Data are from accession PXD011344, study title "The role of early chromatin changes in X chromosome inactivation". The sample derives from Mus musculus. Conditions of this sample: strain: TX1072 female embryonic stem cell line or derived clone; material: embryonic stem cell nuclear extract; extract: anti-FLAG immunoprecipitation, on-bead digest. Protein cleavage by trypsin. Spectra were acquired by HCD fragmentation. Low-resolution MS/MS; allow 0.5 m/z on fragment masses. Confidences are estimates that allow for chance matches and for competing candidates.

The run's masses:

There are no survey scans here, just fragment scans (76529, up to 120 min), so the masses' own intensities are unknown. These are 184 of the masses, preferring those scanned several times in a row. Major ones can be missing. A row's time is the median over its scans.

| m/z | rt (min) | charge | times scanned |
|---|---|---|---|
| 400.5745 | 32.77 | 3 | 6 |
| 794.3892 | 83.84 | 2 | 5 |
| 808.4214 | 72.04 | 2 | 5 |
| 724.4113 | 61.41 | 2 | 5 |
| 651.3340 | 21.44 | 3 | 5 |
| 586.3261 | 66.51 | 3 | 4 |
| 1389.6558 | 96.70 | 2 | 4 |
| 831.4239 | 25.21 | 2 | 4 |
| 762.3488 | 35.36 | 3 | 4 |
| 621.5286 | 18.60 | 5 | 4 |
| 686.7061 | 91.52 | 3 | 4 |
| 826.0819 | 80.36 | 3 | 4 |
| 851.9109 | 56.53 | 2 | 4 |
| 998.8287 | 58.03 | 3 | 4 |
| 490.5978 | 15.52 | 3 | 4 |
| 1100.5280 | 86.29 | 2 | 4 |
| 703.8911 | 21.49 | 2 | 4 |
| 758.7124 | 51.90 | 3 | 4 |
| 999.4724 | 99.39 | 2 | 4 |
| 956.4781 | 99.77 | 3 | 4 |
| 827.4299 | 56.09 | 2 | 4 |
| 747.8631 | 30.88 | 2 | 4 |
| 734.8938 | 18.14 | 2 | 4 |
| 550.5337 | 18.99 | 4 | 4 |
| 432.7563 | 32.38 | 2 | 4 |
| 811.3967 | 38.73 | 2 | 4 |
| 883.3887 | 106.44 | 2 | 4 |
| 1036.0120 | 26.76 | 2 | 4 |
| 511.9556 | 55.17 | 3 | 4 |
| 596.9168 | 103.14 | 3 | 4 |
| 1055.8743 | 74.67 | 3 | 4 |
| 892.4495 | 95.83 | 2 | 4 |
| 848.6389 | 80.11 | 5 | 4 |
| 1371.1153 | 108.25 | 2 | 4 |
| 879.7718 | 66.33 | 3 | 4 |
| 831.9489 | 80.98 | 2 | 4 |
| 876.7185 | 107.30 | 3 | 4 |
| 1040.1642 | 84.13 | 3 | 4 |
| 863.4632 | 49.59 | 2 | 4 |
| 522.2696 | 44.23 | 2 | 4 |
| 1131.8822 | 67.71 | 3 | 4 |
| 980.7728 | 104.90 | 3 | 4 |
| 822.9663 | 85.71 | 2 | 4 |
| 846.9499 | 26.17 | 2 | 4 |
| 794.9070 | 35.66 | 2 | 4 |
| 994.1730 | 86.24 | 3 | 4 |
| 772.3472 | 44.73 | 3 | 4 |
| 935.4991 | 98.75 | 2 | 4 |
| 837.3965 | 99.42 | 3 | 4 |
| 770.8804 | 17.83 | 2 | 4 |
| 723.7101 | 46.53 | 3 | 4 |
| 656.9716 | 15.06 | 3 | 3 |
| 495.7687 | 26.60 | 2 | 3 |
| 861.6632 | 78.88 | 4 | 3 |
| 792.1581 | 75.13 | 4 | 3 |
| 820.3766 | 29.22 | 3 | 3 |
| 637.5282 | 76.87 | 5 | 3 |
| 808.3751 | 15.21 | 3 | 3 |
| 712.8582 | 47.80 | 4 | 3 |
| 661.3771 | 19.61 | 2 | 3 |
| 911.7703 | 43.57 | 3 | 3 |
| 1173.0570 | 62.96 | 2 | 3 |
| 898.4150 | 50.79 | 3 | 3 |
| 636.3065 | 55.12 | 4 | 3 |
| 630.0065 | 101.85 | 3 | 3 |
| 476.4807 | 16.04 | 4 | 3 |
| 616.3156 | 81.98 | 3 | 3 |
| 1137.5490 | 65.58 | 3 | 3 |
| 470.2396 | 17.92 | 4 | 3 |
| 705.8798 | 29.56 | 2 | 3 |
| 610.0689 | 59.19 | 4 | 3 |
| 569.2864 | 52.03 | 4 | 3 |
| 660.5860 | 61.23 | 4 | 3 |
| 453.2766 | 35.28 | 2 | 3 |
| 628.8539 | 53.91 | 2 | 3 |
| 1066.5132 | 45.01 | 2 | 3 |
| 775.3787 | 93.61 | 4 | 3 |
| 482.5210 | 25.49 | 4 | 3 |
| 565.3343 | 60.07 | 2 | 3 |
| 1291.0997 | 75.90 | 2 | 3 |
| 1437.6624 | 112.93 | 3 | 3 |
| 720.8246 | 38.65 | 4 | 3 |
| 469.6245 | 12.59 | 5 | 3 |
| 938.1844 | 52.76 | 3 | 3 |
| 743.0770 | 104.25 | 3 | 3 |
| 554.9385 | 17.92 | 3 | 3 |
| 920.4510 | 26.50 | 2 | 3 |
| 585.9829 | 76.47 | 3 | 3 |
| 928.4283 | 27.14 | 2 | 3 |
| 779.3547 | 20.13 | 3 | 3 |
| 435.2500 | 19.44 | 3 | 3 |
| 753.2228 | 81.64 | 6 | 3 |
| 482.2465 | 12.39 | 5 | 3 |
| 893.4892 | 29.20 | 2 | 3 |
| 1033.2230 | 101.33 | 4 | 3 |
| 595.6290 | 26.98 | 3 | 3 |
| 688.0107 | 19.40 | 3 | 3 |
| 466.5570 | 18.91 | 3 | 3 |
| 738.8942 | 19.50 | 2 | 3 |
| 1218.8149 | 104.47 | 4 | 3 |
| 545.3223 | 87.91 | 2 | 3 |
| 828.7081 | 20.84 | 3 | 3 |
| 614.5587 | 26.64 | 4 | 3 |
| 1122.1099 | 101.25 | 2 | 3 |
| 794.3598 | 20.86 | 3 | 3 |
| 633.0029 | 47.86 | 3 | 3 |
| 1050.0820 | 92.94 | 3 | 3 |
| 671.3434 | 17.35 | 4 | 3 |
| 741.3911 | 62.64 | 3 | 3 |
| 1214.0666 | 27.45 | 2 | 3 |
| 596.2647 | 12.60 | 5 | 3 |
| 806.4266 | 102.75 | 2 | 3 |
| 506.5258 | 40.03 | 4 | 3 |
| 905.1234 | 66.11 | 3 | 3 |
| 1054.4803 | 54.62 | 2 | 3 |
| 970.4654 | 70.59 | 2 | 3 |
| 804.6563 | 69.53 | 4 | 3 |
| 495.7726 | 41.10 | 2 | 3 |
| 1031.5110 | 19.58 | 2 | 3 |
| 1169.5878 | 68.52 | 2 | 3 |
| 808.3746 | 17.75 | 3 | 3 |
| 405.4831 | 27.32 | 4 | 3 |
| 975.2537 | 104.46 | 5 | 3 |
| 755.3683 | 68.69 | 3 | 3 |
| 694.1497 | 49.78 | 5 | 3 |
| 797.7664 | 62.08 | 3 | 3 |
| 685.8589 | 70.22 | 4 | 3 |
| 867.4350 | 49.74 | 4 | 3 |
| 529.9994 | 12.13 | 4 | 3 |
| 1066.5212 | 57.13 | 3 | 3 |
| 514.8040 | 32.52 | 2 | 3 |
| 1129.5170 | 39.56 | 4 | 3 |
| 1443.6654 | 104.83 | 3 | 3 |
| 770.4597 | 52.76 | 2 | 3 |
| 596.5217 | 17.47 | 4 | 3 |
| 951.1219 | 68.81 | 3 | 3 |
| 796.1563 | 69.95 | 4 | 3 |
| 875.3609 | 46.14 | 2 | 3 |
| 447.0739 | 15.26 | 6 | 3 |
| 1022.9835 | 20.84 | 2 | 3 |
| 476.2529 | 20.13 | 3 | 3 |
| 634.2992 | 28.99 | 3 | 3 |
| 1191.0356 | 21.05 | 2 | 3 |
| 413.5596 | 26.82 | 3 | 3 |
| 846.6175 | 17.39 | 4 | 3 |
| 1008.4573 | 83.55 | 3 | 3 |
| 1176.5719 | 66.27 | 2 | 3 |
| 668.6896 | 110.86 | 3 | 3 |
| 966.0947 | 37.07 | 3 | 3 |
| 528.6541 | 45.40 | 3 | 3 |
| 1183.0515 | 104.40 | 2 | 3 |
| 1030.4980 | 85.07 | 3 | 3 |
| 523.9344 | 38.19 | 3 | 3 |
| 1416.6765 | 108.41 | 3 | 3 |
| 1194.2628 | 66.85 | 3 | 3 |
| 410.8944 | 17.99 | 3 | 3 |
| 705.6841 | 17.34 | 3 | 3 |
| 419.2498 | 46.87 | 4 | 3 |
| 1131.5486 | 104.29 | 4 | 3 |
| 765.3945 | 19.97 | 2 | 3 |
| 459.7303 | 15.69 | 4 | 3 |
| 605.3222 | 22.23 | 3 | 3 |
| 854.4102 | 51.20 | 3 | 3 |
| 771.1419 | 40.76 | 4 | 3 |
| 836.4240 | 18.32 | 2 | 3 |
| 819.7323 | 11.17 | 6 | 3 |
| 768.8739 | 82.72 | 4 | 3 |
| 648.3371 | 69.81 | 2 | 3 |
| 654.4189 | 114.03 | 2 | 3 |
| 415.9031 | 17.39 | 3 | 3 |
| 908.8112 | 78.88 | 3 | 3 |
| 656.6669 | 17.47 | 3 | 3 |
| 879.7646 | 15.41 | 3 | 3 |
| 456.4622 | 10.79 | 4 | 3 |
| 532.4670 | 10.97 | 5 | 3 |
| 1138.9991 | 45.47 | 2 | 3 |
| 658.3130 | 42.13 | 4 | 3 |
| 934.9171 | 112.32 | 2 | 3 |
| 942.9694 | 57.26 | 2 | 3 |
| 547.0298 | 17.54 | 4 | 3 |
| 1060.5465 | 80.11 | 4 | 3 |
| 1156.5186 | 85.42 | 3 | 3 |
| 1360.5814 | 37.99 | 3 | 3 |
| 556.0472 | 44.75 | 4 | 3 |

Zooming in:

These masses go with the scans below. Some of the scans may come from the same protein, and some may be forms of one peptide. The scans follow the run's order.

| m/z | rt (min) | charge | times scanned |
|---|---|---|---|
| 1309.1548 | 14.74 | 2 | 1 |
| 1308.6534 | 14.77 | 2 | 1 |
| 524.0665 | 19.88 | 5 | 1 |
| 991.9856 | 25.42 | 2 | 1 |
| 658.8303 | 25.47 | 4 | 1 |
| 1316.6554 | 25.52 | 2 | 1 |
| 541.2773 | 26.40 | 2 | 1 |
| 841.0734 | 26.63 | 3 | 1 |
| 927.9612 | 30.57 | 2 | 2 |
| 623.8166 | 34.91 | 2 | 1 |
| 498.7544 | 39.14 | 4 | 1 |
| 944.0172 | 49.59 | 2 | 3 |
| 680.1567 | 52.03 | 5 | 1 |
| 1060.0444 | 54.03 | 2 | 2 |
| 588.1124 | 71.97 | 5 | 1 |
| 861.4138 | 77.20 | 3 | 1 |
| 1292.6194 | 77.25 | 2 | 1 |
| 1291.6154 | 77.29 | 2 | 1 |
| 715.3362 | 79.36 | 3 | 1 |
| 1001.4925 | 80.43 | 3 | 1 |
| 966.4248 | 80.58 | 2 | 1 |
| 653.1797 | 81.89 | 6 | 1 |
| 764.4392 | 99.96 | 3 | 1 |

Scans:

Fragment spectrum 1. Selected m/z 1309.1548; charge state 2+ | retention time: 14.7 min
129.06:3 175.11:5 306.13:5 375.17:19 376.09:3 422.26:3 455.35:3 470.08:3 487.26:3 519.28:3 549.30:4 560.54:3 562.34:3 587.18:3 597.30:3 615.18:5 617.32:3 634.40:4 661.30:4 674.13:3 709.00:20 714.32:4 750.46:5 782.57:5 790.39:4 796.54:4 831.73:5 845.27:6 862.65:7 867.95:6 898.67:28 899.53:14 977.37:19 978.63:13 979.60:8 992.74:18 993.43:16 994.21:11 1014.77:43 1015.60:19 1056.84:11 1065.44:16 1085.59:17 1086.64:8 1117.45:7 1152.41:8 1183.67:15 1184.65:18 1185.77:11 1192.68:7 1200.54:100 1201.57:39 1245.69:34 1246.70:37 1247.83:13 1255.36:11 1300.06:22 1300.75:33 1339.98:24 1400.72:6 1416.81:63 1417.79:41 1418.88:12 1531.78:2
Match: NSGEVVQQKDDPRADVKPYDVTR selected as M+1 (prob. 0.90)
Fragment matches: 175.11 -> y1, 375.17 -> y3, 376.09 -> y3 13C, 470.08 -> b5-NH3, 487.26 -> b5, 709.00 -> y12++, 714.32 -> b7, 750.46 -> y6, 977.37 -> y8, 1065.44 -> y18++, 1085.59 -> b10, 1086.64 -> b10 13C, 1183.67 -> b11-NH3, 1200.54 -> b11, 1201.57 -> b11 13C, 1416.81 -> y12, 1417.79 -> y12 13C, 1531.78 -> y13

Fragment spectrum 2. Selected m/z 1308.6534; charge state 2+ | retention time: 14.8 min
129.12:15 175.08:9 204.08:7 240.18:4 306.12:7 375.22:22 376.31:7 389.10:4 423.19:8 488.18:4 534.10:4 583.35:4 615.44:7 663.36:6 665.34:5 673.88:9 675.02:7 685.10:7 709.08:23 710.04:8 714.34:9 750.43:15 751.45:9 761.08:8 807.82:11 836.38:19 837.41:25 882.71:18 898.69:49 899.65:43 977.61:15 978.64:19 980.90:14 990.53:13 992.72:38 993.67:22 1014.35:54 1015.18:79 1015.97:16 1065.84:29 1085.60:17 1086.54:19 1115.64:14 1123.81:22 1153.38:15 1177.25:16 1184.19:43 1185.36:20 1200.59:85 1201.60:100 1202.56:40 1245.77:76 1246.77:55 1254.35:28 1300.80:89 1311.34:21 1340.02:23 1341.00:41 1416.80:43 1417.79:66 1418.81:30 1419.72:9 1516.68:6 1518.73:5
Match: NSGEVVQQKDDPRADVKPYDVTR (prob. 0.90)
Fragment matches: 175.08 -> y1, 375.22 -> y3, 376.31 -> y3 13C, 709.08 -> y12++, 714.34 -> b7, 750.43 -> y6, 751.45 -> y6 13C, 977.61 -> y8, 1065.84 -> y18++, 1085.60 -> b10, 1200.59 -> b11, 1416.80 -> y12

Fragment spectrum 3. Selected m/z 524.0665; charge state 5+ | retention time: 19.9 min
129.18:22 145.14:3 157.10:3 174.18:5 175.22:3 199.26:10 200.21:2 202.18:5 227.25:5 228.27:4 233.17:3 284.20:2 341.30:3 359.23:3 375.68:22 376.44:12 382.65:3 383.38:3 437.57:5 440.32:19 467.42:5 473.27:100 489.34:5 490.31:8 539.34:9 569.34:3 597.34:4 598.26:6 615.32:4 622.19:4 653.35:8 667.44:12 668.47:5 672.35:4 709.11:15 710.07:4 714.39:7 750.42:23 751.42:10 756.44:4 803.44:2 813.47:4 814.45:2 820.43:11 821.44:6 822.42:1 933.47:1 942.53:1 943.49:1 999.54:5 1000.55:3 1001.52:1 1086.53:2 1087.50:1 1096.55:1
The same neutral mass as scan 2, in a different charge state, but 5 min later. Shared peaks include that scan's b7, y6 and y12++.
Match: NSGEVVQQKDDPRADVKPYDVTR (prob. 0.90)
Fragment matches: 157.10 -> y1-H2O, 174.18 -> a2, 202.18 -> b2, 375.68 -> y6++, 473.27 -> y12+++ or y4-NH3, 489.34 -> y8++, 490.31 -> y4, 569.34 -> b6-NH3, 653.35 -> y5, 709.11 -> y12++, 714.39 -> b7, 750.42 -> y6, 751.42 -> y6 13C, 820.43 -> b15++

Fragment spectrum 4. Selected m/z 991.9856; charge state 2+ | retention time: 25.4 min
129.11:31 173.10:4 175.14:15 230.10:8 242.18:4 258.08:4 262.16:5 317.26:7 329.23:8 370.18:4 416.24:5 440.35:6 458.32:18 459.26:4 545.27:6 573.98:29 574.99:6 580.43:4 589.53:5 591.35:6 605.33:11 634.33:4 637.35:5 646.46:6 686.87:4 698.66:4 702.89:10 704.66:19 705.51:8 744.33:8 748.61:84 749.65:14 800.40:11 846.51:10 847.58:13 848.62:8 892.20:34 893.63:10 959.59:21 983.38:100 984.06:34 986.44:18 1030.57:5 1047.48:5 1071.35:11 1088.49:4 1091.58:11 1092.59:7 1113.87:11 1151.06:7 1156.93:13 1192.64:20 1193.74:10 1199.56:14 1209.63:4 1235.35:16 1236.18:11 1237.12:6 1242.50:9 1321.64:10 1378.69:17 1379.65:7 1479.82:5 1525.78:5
Match: SLKEFGETTSEQTEVAAR (prob. 0.99)
Fragment matches: 173.10 -> a2, 175.14 -> y1, 317.26 -> y3, 329.23 -> b3, 416.24 -> y4, 440.35 -> b4-H2O, 458.32 -> b4, 459.26 -> b4 13C, 545.27 -> y5, 605.33 -> b5, 634.33 -> a6, 646.46 -> y6, 892.20 -> y16++, 983.38 -> precursor-H2O++, 1091.58 -> y10, 1092.59 -> y10 13C, 1192.64 -> y11, 1193.74 -> y11 13C, 1209.63 -> b11, 1321.64 -> y12, 1378.69 -> y13, 1379.65 -> y13 13C, 1525.78 -> y14

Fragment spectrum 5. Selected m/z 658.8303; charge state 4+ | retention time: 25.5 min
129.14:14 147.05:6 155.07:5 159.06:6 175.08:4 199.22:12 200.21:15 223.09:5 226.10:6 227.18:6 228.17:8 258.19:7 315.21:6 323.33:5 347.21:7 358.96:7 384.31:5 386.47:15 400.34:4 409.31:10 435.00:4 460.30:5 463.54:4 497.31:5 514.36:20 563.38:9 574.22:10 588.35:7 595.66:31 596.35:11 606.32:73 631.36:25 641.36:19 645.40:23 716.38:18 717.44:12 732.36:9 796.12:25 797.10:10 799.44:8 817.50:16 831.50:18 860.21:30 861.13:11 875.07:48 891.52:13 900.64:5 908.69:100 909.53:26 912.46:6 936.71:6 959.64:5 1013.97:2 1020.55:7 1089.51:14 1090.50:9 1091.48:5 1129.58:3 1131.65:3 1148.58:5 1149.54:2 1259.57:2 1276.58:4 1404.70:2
Match: KASVQMATPGAWKQQESSEQLAEK (prob. 0.99)
Fragment matches: 129.14 -> y1-H2O, 147.05 -> y1, 159.06 -> W immonium, 200.21 -> b2, 323.33 -> b6++, 347.21 -> y3, 409.31 -> b8++, 460.30 -> y4, 497.31 -> b5-NH3, 514.36 -> b5, 588.35 -> y5, 645.40 -> b6, 716.38 -> b7, 717.44 -> y6, 796.12 -> y13++, 799.44 -> b8-H2O, 817.50 -> b8, 831.50 -> y14++, 860.21 -> y15++, 891.52 -> y8, 908.69 -> y16++, 1020.55 -> y9, 1131.65 -> y10-NH3, 1148.58 -> y10, 1149.54 -> y10 13C, 1259.57 -> y11-NH3, 1276.58 -> y11, 1404.70 -> y12

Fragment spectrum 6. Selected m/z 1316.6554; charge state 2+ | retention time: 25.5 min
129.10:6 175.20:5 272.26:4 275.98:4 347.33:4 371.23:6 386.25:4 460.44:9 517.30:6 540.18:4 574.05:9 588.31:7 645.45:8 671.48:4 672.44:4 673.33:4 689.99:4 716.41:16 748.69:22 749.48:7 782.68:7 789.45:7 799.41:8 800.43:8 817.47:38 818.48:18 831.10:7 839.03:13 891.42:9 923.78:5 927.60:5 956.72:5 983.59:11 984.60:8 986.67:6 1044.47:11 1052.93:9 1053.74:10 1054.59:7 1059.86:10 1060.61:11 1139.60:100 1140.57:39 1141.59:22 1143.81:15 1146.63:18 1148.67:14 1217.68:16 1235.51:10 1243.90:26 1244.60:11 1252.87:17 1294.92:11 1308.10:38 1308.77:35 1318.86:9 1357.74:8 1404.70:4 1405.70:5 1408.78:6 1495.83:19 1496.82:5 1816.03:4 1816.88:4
The same neutral mass as scan 5, in a different charge state and at about the same time. The peaks in common include that scan's b7, b8, y3, y4, y5, y8, y10 and y12.
Match: KASVQMATPGAWKQQESSEQLAEK (prob. 0.99)
Fragment matches: 129.10 -> y1-H2O, 275.98 -> y2, 347.33 -> y3, 386.25 -> b4, 460.44 -> y4, 588.31 -> y5, 645.45 -> b6, 716.41 -> b7, 789.45 -> a8, 799.41 -> b8-H2O, 817.47 -> b8, 818.48 -> b8 13C, 891.42 -> y8, 1059.86 -> y19++, 1143.81 -> b21++, 1148.67 -> y10, 1243.90 -> b23++ or y23-H2O++, 1252.87 -> y23++, 1308.10 -> precursor-H2O++, 1404.70 -> y12, 1816.03 -> y16, 1816.88 -> y16 13C

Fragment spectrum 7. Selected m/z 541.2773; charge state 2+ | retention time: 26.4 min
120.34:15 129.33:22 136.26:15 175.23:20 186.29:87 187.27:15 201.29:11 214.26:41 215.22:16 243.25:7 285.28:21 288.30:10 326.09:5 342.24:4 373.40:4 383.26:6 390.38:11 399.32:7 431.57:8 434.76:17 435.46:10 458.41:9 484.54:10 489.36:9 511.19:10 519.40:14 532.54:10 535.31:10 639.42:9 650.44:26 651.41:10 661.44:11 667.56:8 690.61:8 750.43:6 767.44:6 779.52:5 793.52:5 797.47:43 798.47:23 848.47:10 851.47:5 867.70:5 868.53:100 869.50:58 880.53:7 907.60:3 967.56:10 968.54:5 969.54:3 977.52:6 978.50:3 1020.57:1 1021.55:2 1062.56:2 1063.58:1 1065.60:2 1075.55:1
Match: NVAFMESKR (prob. 0.99)
Fragment matches: 120.34 -> F immonium, 175.23 -> y1, 186.29 -> a2, 214.26 -> b2, 285.28 -> b3, 373.40 -> y3-NH3, 390.38 -> y3, 399.32 -> y6++, 434.76 -> y7++, 484.54 -> y8++, 519.40 -> y4, 532.54 -> precursor-H2O++, 650.44 -> y5, 651.41 -> y5 13C, 797.47 -> y6, 798.47 -> y6 13C, 851.47 -> y7-NH3, 868.53 -> y7, 869.50 -> y7 13C, 907.60 -> b8, 967.56 -> y8, 968.54 -> y8 13C

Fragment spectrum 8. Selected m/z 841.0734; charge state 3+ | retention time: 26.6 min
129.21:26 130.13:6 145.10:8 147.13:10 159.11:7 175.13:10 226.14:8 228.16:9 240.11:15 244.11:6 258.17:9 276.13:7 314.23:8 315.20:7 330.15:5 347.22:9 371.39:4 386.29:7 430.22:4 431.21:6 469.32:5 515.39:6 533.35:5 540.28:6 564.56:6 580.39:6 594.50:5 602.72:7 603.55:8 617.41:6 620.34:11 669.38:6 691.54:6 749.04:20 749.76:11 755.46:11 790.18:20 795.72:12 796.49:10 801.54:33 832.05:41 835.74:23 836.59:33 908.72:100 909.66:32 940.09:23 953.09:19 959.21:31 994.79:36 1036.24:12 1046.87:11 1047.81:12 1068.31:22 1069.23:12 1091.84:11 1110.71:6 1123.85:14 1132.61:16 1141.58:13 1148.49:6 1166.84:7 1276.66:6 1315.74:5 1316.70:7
Match: ASVQM[Oxidation]ATPGAWKQQESSEQLAEK selected as M+1 (prob. 0.98)
Fragment matches: 129.21 -> y1-H2O, 147.13 -> y1, 240.11 -> b3-H2O, 258.17 -> b3, 276.13 -> y2, 330.15 -> y3-NH3, 347.22 -> y3, 386.29 -> b4, 533.35 -> b5, 755.46 -> y20+++, 795.72 -> y13++, 908.72 -> y16++, 959.21 -> y17++, 994.79 -> y18++, 1068.31 -> y19++, 1148.49 -> y10, 1276.66 -> y11

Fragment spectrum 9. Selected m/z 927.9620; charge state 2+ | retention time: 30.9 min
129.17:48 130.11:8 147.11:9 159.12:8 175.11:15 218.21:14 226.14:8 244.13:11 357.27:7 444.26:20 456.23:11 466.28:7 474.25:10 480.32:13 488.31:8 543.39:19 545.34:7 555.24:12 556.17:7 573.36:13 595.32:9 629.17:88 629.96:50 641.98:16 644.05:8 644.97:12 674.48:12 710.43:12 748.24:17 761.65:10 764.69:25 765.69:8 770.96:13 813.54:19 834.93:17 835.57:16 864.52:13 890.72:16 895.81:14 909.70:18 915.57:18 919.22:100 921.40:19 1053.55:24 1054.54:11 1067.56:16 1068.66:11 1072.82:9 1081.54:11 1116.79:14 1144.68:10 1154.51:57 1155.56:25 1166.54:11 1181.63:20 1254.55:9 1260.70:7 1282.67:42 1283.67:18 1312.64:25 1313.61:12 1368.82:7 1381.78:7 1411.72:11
Match: SVKEVMKLDDDETFAK (prob. 0.99)
Fragment matches: 129.17 -> y1-H2O, 147.11 -> y1, 159.12 -> a2, 218.21 -> y2, 444.26 -> b4, 466.28 -> y4, 543.39 -> b5, 573.36 -> b10++, 595.32 -> y5, 674.48 -> b6, 710.43 -> y6, 770.96 -> y13++, 834.93 -> y14++, 915.57 -> b8, 919.22 -> precursor-H2O++, 1053.55 -> y9, 1054.54 -> y9 13C, 1181.63 -> y10, 1260.70 -> b11, 1312.64 -> y11, 1313.61 -> y11 13C, 1411.72 -> y12

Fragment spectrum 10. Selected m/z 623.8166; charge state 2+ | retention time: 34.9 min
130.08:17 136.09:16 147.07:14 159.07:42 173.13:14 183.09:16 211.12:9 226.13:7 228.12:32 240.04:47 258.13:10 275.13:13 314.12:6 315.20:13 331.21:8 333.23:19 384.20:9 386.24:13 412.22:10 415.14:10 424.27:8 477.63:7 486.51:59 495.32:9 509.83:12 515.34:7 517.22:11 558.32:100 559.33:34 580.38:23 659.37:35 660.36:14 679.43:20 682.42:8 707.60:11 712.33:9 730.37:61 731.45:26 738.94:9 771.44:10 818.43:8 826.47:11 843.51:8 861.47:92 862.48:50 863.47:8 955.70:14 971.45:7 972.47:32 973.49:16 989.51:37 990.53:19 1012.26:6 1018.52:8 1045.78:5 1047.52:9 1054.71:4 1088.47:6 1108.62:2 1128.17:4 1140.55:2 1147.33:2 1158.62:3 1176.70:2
Match: ASVQMATPGAWK (prob. 0.99)
Fragment matches: 130.08 -> y1-NH3, 147.07 -> y1, 258.13 -> b3, 315.20 -> y2-H2O, 333.23 -> y2, 386.24 -> b4, 495.32 -> y9++, 517.22 -> b5, 558.32 -> y5, 559.33 -> y5 13C, 659.37 -> y6, 660.36 -> y6 13C, 712.33 -> y7-H2O, 730.37 -> y7, 731.45 -> y7 13C, 826.47 -> b9-NH3, 843.51 -> b9, 861.47 -> y8, 862.48 -> y8 13C, 971.45 -> y9-H2O, 972.47 -> y9-NH3, 973.49 -> y9-NH3 13C, 989.51 -> y9, 990.53 -> y9 13C, 1088.47 -> y10, 1158.62 -> y11-NH3

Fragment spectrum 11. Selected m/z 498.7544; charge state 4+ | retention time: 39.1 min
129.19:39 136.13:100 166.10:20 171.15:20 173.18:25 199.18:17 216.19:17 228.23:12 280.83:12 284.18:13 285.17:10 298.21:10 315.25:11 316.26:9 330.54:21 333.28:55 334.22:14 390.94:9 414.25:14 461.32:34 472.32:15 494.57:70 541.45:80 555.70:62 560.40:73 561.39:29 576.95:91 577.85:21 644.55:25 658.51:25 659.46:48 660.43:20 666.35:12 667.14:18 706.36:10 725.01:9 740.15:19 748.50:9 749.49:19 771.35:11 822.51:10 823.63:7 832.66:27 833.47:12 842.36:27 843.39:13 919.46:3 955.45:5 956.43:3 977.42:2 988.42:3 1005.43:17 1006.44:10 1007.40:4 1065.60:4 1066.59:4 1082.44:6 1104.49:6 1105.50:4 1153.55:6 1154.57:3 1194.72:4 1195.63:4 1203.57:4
Match: QSIGQFHEGDAYVVKWK (prob. 0.99)
Fragment matches: 129.19 -> y1-H2O, 136.13 -> Y immonium, 199.18 -> b2-NH3, 216.19 -> b2, 280.83 -> y4++, 315.25 -> y2-H2O, 333.28 -> y2, 461.32 -> y3, 494.57 -> precursor-H2O++++, 541.45 -> b10-H2O++, 555.70 -> y14+++, 560.40 -> y4, 561.39 -> y4 13C, 576.95 -> b11-H2O++, 658.51 -> b12-H2O++, 659.46 -> y5, 660.43 -> y5 13C, 666.35 -> y11++, 740.15 -> y12++, 822.51 -> y6, 832.66 -> y14++, 1065.60 -> y9, 1082.44 -> b10-NH3, 1153.55 -> b11-NH3, 1154.57 -> b11-NH3 13C, 1194.72 -> y10, 1195.63 -> y10 13C

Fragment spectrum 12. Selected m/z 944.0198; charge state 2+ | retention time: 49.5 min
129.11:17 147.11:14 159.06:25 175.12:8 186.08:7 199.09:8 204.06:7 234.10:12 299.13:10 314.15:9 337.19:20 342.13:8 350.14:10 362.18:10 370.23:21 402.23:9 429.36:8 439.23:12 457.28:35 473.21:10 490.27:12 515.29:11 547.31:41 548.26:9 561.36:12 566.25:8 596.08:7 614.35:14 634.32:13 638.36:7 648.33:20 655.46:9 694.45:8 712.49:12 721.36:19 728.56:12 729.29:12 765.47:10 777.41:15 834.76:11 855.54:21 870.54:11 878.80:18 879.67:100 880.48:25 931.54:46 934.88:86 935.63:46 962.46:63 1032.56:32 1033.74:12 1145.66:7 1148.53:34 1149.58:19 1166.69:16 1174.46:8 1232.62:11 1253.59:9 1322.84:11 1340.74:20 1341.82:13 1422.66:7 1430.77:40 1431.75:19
Match: KGLASPTSITPISSPLCSK (prob. 0.99)
Fragment matches: 129.11 -> y1-H2O, 147.11 -> y1, 186.08 -> b2, 234.10 -> y2, 299.13 -> b3, 337.19 -> y3, 370.23 -> b4, 429.36 -> a5, 439.23 -> b5-H2O, 457.28 -> b5, 547.31 -> y5, 548.26 -> y5 13C, 634.32 -> y6, 638.36 -> b7-NH3, 655.46 -> b7, 721.36 -> y7, 855.54 -> b9, 931.54 -> y9, 934.88 -> precursor-H2O++, 1032.56 -> y10, 1033.74 -> y10 13C, 1145.66 -> y11, 1166.69 -> b12, 1232.62 -> y12, 1253.59 -> b13, 1322.84 -> b14-H2O, 1340.74 -> b14, 1341.82 -> b14 13C, 1430.77 -> y14, 1431.75 -> y14 13C

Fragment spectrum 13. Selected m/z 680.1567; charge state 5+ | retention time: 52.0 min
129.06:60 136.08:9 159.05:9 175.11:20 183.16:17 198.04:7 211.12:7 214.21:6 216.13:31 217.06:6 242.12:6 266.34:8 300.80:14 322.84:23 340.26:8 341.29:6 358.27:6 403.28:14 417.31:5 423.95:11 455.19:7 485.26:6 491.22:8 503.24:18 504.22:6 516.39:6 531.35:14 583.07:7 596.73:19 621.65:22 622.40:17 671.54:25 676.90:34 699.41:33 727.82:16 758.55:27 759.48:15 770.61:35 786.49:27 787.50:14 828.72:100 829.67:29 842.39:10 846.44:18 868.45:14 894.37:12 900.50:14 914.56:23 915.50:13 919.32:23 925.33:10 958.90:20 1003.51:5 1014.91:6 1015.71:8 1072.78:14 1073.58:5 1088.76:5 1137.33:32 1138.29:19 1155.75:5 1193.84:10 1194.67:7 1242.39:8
Match: SRGTTPVSKPLEDIEARPDMQLESDLKLDR (prob. 0.99)
Fragment matches: 175.11 -> y1, 216.13 -> a2, 266.34 -> y4++, 300.80 -> b6++, 322.84 -> y5++, 403.28 -> y3, 423.95 -> y7++, 485.26 -> b5-H2O, 503.24 -> b5, 504.22 -> b5 13C, 531.35 -> y4, 596.73 -> y15+++, 676.90 -> precursor-H2O^5, 699.41 -> b7, 727.82 -> b20+++, 759.48 -> y6, 770.61 -> b21+++, 786.49 -> b8, 787.50 -> b8 13C, 828.72 -> y21+++, 846.44 -> y7, 894.37 -> y15++ or y23-H2O+++, 900.50 -> y23+++, 914.56 -> b9, 915.50 -> b9 13C, 958.90 -> y16++ or b18-H2O++, 1014.91 -> y17++, 1072.78 -> y18++, 1088.76 -> y9, 1137.33 -> y19++, 1193.84 -> y20++, 1242.39 -> y21++

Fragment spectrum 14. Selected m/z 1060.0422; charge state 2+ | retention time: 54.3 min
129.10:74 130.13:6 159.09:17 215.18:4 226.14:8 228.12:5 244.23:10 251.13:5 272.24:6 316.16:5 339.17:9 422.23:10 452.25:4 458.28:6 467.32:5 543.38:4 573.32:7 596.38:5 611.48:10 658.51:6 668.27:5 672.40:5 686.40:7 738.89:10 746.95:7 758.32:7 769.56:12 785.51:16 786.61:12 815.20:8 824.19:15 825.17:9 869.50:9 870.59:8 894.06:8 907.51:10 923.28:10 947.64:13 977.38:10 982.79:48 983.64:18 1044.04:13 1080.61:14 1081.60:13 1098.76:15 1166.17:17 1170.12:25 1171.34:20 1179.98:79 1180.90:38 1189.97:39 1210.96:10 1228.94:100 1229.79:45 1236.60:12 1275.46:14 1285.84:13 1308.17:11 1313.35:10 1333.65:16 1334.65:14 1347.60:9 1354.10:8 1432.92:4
Match: LTDDKLVPDDDYWGKIPK selected as M+1 (prob. 0.85)
Fragment matches: 129.10 -> y1-H2O, 159.09 -> W immonium, 215.18 -> b2, 226.14 -> y2-H2O, 244.23 -> y2, 339.17 -> y3-H2O, 467.32 -> y4-H2O, 573.32 -> b5, 668.27 -> b6-H2O, 686.40 -> b6, 785.51 -> b7, 1236.60 -> y10, 1333.65 -> y11, 1334.65 -> y11 13C, 1432.92 -> y12

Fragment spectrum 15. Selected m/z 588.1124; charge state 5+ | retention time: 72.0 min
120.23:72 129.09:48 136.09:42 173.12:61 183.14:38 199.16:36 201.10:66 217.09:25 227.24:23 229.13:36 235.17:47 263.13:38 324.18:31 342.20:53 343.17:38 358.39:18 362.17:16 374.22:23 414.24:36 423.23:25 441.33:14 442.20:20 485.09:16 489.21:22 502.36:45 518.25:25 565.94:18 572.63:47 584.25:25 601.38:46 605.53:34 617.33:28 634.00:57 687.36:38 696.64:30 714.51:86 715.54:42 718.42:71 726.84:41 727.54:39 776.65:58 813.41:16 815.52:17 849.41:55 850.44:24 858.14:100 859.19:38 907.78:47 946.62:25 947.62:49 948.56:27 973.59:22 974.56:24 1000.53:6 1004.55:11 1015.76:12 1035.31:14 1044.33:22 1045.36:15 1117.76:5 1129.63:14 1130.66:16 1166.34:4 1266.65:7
Match: EVLVFDFGSEVYVWHGKEVTLAQRK (prob. 0.99)
Fragment matches: 120.23 -> F immonium, 129.09 -> y1-H2O, 136.09 -> Y immonium, 201.10 -> a2, 229.13 -> b2, 342.20 -> b3, 423.23 -> b4-H2O, 441.33 -> b4, 485.09 -> y12+++, 502.36 -> y4, 518.25 -> y13+++, 572.63 -> y14+++, 605.53 -> y15+++, 634.00 -> y11++, 696.64 -> y18+++, 726.84 -> y12++, 776.65 -> y13++, 815.52 -> y7, 858.14 -> y14++, 907.78 -> y15++, 1015.76 -> y17++, 1035.31 -> y18-H2O++, 1044.33 -> y18++, 1117.76 -> y19++, 1129.63 -> y10, 1166.34 -> y20-H2O++, 1266.65 -> y11

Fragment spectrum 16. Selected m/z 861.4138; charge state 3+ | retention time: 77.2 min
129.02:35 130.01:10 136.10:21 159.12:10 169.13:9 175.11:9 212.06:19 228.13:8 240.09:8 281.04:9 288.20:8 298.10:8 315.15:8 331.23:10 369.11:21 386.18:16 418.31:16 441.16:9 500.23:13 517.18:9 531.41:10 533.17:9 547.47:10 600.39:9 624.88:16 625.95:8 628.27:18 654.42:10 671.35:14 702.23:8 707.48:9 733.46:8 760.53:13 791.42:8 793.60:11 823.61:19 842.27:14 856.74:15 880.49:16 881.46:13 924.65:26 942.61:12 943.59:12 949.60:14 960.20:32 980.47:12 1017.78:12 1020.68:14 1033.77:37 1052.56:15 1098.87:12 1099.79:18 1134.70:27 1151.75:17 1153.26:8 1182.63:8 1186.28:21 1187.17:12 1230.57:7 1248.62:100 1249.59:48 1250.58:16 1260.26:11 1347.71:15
Match: NPCAMFASGEVKVPVGDSFLDSPSK (prob. 0.99)
Fragment matches: 129.02 -> y1-H2O, 212.06 -> b2, 298.10 -> b3-NH3, 315.15 -> b3, 331.23 -> y3, 369.11 -> b4-NH3, 386.18 -> b4, 418.31 -> y4, 500.23 -> b5-NH3, 517.18 -> b5, 533.17 -> y5, 624.88 -> y12++, 733.46 -> y21+++, 791.42 -> y23+++, 823.61 -> y24+++, 880.49 -> y8, 924.65 -> y18++, 960.20 -> y19++, 980.47 -> a10, 1033.77 -> y20++, 1052.56 -> y10, 1134.70 -> y22++, 1186.28 -> y23++, 1230.57 -> y12-H2O, 1248.62 -> y12, 1249.59 -> y12 13C, 1347.71 -> y13

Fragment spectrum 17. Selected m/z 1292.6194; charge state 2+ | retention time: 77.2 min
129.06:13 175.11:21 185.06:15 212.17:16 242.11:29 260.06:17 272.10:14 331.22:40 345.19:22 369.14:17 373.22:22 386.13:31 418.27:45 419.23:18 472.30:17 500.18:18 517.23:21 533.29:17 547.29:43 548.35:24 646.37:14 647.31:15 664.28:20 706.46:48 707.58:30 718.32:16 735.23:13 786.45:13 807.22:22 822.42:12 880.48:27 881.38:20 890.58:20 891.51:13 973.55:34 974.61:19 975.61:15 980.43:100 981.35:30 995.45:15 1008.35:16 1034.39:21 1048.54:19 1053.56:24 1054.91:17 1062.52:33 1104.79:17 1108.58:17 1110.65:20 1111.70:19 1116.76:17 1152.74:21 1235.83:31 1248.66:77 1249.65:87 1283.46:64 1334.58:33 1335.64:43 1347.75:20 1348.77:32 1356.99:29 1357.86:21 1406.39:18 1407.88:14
Match: NPCAMFASGEVKVPVGDSFLDSPSK selected as M+2 (prob. 0.99)
Fragment matches: 129.06 -> y1-H2O, 212.17 -> b2, 331.22 -> y3, 369.14 -> b4-NH3, 386.13 -> b4, 418.27 -> y4, 500.18 -> b5-NH3, 517.23 -> b5, 533.29 -> y5, 646.37 -> y6, 647.31 -> b6-NH3, 664.28 -> b6, 718.32 -> b7-NH3, 735.23 -> b7, 822.42 -> b8, 880.48 -> y8, 980.43 -> a10, 995.45 -> y9, 1008.35 -> b10, 1248.66 -> y12, 1283.46 -> precursor-NH3++, 1334.58 -> b13, 1347.75 -> y13

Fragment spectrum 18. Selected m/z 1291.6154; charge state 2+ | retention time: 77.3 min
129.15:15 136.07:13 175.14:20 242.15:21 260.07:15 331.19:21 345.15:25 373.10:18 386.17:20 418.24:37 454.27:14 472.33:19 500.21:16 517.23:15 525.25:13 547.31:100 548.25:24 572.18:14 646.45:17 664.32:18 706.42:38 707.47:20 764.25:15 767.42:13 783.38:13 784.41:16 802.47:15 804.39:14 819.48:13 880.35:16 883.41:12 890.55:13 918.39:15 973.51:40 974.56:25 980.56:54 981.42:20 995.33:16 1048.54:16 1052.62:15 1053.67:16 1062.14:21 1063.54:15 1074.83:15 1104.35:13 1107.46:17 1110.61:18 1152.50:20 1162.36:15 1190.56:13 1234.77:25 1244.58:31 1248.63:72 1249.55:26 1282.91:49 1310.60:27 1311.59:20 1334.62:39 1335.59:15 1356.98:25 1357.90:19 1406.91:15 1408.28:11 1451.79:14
Same neutral mass as scan 16, at another charge and at about the same time. The peaks in common include scan 16's b4, b5, y3, y4, y8, y10 and y12.
Match: NPCAMFASGEVKVPVGDSFLDSPSK (prob. 0.99)
Fragment matches: 129.15 -> y1-H2O, 331.19 -> y3, 386.17 -> b4, 418.24 -> y4, 500.21 -> b5-NH3, 517.23 -> b5, 646.45 -> y6, 664.32 -> b6, 804.39 -> b8-H2O, 880.35 -> y8, 995.33 -> y9, 1052.62 -> y10, 1107.46 -> b11, 1234.77 -> y24++, 1248.63 -> y12, 1249.55 -> y12 13C, 1282.91 -> precursor-H2O++, 1334.62 -> b13, 1335.59 -> b13 13C

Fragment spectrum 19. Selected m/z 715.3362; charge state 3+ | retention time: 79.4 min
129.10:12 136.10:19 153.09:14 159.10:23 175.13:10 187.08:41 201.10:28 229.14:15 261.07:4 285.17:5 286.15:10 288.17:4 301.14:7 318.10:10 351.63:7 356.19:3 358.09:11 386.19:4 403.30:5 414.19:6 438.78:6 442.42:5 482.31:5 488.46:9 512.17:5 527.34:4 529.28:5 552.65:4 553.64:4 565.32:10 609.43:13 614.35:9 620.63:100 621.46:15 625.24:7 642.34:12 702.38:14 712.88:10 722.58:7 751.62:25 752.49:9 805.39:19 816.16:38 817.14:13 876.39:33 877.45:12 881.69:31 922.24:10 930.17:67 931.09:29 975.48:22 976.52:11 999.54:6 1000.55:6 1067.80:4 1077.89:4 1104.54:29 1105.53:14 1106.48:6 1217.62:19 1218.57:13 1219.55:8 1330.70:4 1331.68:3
Match: GEVPMEGNLLEVACHCSSLR (prob. 0.99)
Fragment matches: 159.10 -> a2, 175.13 -> y1, 187.08 -> b2, 286.15 -> b3, 288.17 -> y2, 351.63 -> y6++, 403.30 -> y7++, 438.78 -> y8++, 482.31 -> y13+++, 488.46 -> y9++, 552.65 -> y10++, 565.32 -> y5, 609.43 -> y11++, 620.63 -> y17+++, 625.24 -> b6-H2O, 702.38 -> y6, 712.88 -> b14-H2O++, 751.62 -> y14++, 805.39 -> y7, 816.16 -> y15++, 876.39 -> y8, 877.45 -> y8 13C, 881.69 -> y16++, 930.17 -> y17++, 975.48 -> y9, 976.52 -> y9 13C, 1104.54 -> y10, 1105.53 -> y10 13C, 1217.62 -> y11, 1218.57 -> y11 13C, 1330.70 -> y12, 1331.68 -> y12 13C

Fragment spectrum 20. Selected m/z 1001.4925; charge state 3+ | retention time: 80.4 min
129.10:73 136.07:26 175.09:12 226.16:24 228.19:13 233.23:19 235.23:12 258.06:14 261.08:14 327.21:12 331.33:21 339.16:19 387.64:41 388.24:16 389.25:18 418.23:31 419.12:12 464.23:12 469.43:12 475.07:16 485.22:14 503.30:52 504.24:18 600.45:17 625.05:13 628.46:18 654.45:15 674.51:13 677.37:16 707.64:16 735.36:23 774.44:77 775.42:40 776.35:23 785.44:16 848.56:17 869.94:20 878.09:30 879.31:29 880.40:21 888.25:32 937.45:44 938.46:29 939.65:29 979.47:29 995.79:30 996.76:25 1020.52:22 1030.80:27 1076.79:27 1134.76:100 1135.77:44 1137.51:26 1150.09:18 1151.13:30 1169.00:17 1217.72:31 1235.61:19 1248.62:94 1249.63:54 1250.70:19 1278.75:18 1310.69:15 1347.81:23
Match: LFKNPC[Dioxidation]AMFASGEVKVPVGDSFLDSPSK (prob. 0.50); alternatively LFKNPCAM[Dioxidation]FASGEVKVPVGDSFLDSPSK (prob. 0.40)
The peaks do not settle the modification site.
Fragment matches, taking the likeliest candidate: 129.10 -> y1-H2O, 233.23 -> a2, 261.08 -> b2, 331.33 -> y3, 389.25 -> b3, 418.23 -> y4, 419.12 -> y4 13C, 469.43 -> b8++, 485.22 -> b4-H2O, 503.30 -> b4, 504.24 -> b4 13C, 600.45 -> b5, 625.05 -> y12++, 674.51 -> y13++, 735.36 -> b6, 878.09 -> b16++, 880.40 -> y8, 937.45 -> b8, 938.46 -> b8 13C, 995.79 -> precursor-H2O+++, 1134.76 -> y22++, 1137.51 -> b10-H2O, 1235.61 -> b23++, 1248.62 -> y12, 1249.63 -> y12 13C, 1347.81 -> y13

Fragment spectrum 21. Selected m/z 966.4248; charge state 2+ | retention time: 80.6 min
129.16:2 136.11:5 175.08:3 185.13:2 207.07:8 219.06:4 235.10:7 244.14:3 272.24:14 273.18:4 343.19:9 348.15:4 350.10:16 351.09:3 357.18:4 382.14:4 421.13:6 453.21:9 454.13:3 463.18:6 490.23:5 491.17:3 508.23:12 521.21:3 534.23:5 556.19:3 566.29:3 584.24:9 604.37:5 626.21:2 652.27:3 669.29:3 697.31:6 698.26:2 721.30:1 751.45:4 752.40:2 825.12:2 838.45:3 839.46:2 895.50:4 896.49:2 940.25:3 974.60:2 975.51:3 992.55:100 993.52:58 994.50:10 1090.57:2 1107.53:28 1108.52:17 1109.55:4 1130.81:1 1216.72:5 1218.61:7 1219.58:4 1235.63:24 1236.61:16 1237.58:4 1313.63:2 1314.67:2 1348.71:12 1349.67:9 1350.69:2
Match: AYDCMLQDPGSFNFAPR (prob. 0.99)
Fragment matches: 136.11 -> Y immonium, 175.08 -> y1, 207.07 -> a2, 235.10 -> b2, 272.24 -> y2, 343.19 -> y3, 350.10 -> b3, 351.09 -> b3 13C, 453.21 -> b4, 454.13 -> b4 13C, 490.23 -> y4, 556.19 -> a5, 566.29 -> b5-H2O, 584.24 -> b5, 604.37 -> y5, 669.29 -> a6, 697.31 -> b6, 698.26 -> b6 13C, 751.45 -> y6, 752.40 -> y6 13C, 838.45 -> y7, 895.50 -> y8, 896.49 -> y8 13C, 974.60 -> y9-H2O, 975.51 -> y9-NH3, 992.55 -> y9, 993.52 -> y9 13C, 1090.57 -> y10-NH3, 1107.53 -> y10, 1108.52 -> y10 13C, 1218.61 -> y11-NH3, 1219.58 -> y11-NH3 13C, 1235.63 -> y11, 1236.61 -> y11 13C, 1348.71 -> y12, 1349.67 -> y12 13C

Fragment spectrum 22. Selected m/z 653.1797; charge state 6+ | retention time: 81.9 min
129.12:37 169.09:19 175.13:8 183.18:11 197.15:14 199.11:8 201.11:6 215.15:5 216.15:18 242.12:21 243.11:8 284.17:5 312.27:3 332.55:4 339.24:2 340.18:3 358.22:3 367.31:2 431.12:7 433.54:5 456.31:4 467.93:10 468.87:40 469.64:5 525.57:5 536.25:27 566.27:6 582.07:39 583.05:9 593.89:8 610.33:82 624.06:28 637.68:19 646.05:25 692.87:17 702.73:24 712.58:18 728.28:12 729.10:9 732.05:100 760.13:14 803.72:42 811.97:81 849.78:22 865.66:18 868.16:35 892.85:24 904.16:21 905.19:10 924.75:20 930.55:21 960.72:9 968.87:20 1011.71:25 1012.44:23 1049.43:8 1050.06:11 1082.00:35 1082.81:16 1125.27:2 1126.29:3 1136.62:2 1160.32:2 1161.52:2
Match: GTTPVSKPLEDIEARPDMQLESDLKLDRLETFLR selected as M+1 (prob. 0.98)
Fragment matches: 175.13 -> y1, 242.12 -> b3-H2O, 339.24 -> b4-H2O, 456.31 -> b5, 467.93 -> y7++, 525.57 -> y8++, 536.25 -> y4, 582.07 -> y9++, 646.05 -> y10++, 760.13 -> y12++, 803.72 -> y13++, 849.78 -> y21+++, 868.16 -> y14++, 892.85 -> y22+++, 904.16 -> b17++, 930.55 -> y23+++, 960.72 -> b18-H2O++, 1011.71 -> y25+++, 1049.43 -> y8 or y26+++, 1082.00 -> y27+++

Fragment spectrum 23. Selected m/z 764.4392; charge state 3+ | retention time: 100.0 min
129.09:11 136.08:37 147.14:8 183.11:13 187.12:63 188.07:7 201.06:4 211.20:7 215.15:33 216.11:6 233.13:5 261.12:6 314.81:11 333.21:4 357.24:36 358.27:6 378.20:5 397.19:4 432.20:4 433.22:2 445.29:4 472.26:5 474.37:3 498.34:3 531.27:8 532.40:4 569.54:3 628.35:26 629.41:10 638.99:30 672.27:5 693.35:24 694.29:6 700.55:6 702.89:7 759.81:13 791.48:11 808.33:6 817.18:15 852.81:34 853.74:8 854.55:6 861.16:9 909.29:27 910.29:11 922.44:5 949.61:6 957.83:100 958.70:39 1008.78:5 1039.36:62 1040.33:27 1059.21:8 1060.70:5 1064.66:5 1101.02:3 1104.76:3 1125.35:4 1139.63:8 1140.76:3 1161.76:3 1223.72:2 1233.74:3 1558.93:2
Match: TIYPLADLLARPLPEGVDPLK (prob. 0.99)
Fragment matches: 129.09 -> y1-H2O, 136.08 -> Y immonium, 147.14 -> y1, 187.12 -> a2, 215.15 -> b2, 314.81 -> y6++, 357.24 -> y3, 358.27 -> y3 13C, 378.20 -> b3, 472.26 -> y4, 628.35 -> y6, 629.41 -> y6 13C, 638.99 -> y18+++, 693.35 -> y19+++, 702.89 -> y13++, 759.81 -> y14++, 817.18 -> y15++, 852.81 -> y16++, 861.16 -> b16++, 909.29 -> y17++, 949.61 -> y9-H2O, 957.83 -> y18++, 1039.36 -> y19++, 1064.66 -> y10

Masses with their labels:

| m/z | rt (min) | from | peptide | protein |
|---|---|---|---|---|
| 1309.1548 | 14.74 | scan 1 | NSGEVVQQKDDPRADVKPYDVTR selected as M+1 | Svil |
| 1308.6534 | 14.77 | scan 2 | NSGEVVQQKDDPRADVKPYDVTR | Svil |
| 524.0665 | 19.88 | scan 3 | NSGEVVQQKDDPRADVKPYDVTR | Svil |
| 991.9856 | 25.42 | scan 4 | SLKEFGETTSEQTEVAAR | Svil |
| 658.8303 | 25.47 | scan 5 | KASVQMATPGAWKQQESSEQLAEK | Svil |
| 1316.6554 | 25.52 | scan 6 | KASVQMATPGAWKQQESSEQLAEK | Svil |
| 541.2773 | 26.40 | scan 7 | NVAFMESKR | Svil |
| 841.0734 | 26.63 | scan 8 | ASVQM[Oxidation]ATPGAWKQQESSEQLAEK selected as M+1 | Svil |
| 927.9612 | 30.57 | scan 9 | SVKEVMKLDDDETFAK | Svil |
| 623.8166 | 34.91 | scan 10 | ASVQMATPGAWK | Svil |
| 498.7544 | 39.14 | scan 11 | QSIGQFHEGDAYVVKWK | Svil |
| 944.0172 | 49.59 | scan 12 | KGLASPTSITPISSPLCSK | Svil |
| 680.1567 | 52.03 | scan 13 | SRGTTPVSKPLEDIEARPDMQLESDLKLDR | Svil |
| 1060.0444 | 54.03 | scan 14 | LTDDKLVPDDDYWGKIPK selected as M+1 | Svil |
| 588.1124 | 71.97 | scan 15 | EVLVFDFGSEVYVWHGKEVTLAQRK | Svil |
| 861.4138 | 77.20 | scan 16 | NPCAMFASGEVKVPVGDSFLDSPSK | Svil |
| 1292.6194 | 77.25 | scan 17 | NPCAMFASGEVKVPVGDSFLDSPSK selected as M+2 | Svil |
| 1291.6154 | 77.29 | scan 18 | NPCAMFASGEVKVPVGDSFLDSPSK | Svil |
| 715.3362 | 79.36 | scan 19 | GEVPMEGNLLEVACHCSSLR | Svil |
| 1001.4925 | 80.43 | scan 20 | LFKNPC[Dioxidation]AMFASGEVKVPVGDSFLDSPSK (site uncertain) | Svil |
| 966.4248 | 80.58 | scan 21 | AYDCMLQDPGSFNFAPR | Svil |
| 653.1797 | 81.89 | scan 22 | GTTPVSKPLEDIEARPDMQLESDLKLDRLETFLR selected as M+1 | Svil |
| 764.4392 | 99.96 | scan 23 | TIYPLADLLARPLPEGVDPLK | Svil |

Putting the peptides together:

- Scans 1, 2, 3, 4, 5, 6, 7, 8, 9, 10, 11, 12, 13, 14, 15, 16, 17, 18, 19, 20, 21, 22 and 23: 18 peptides of Supervillin (Svil, Q8K4L3). These scans cover residues 1011-1080, 1177-1231, 1251-1266, 1340-1348, 1524-1541, 1549-1573, 1648-1670, 1726-1742, 1844-1863, 1942-1958 and 2111-2131 of its 2170 residues.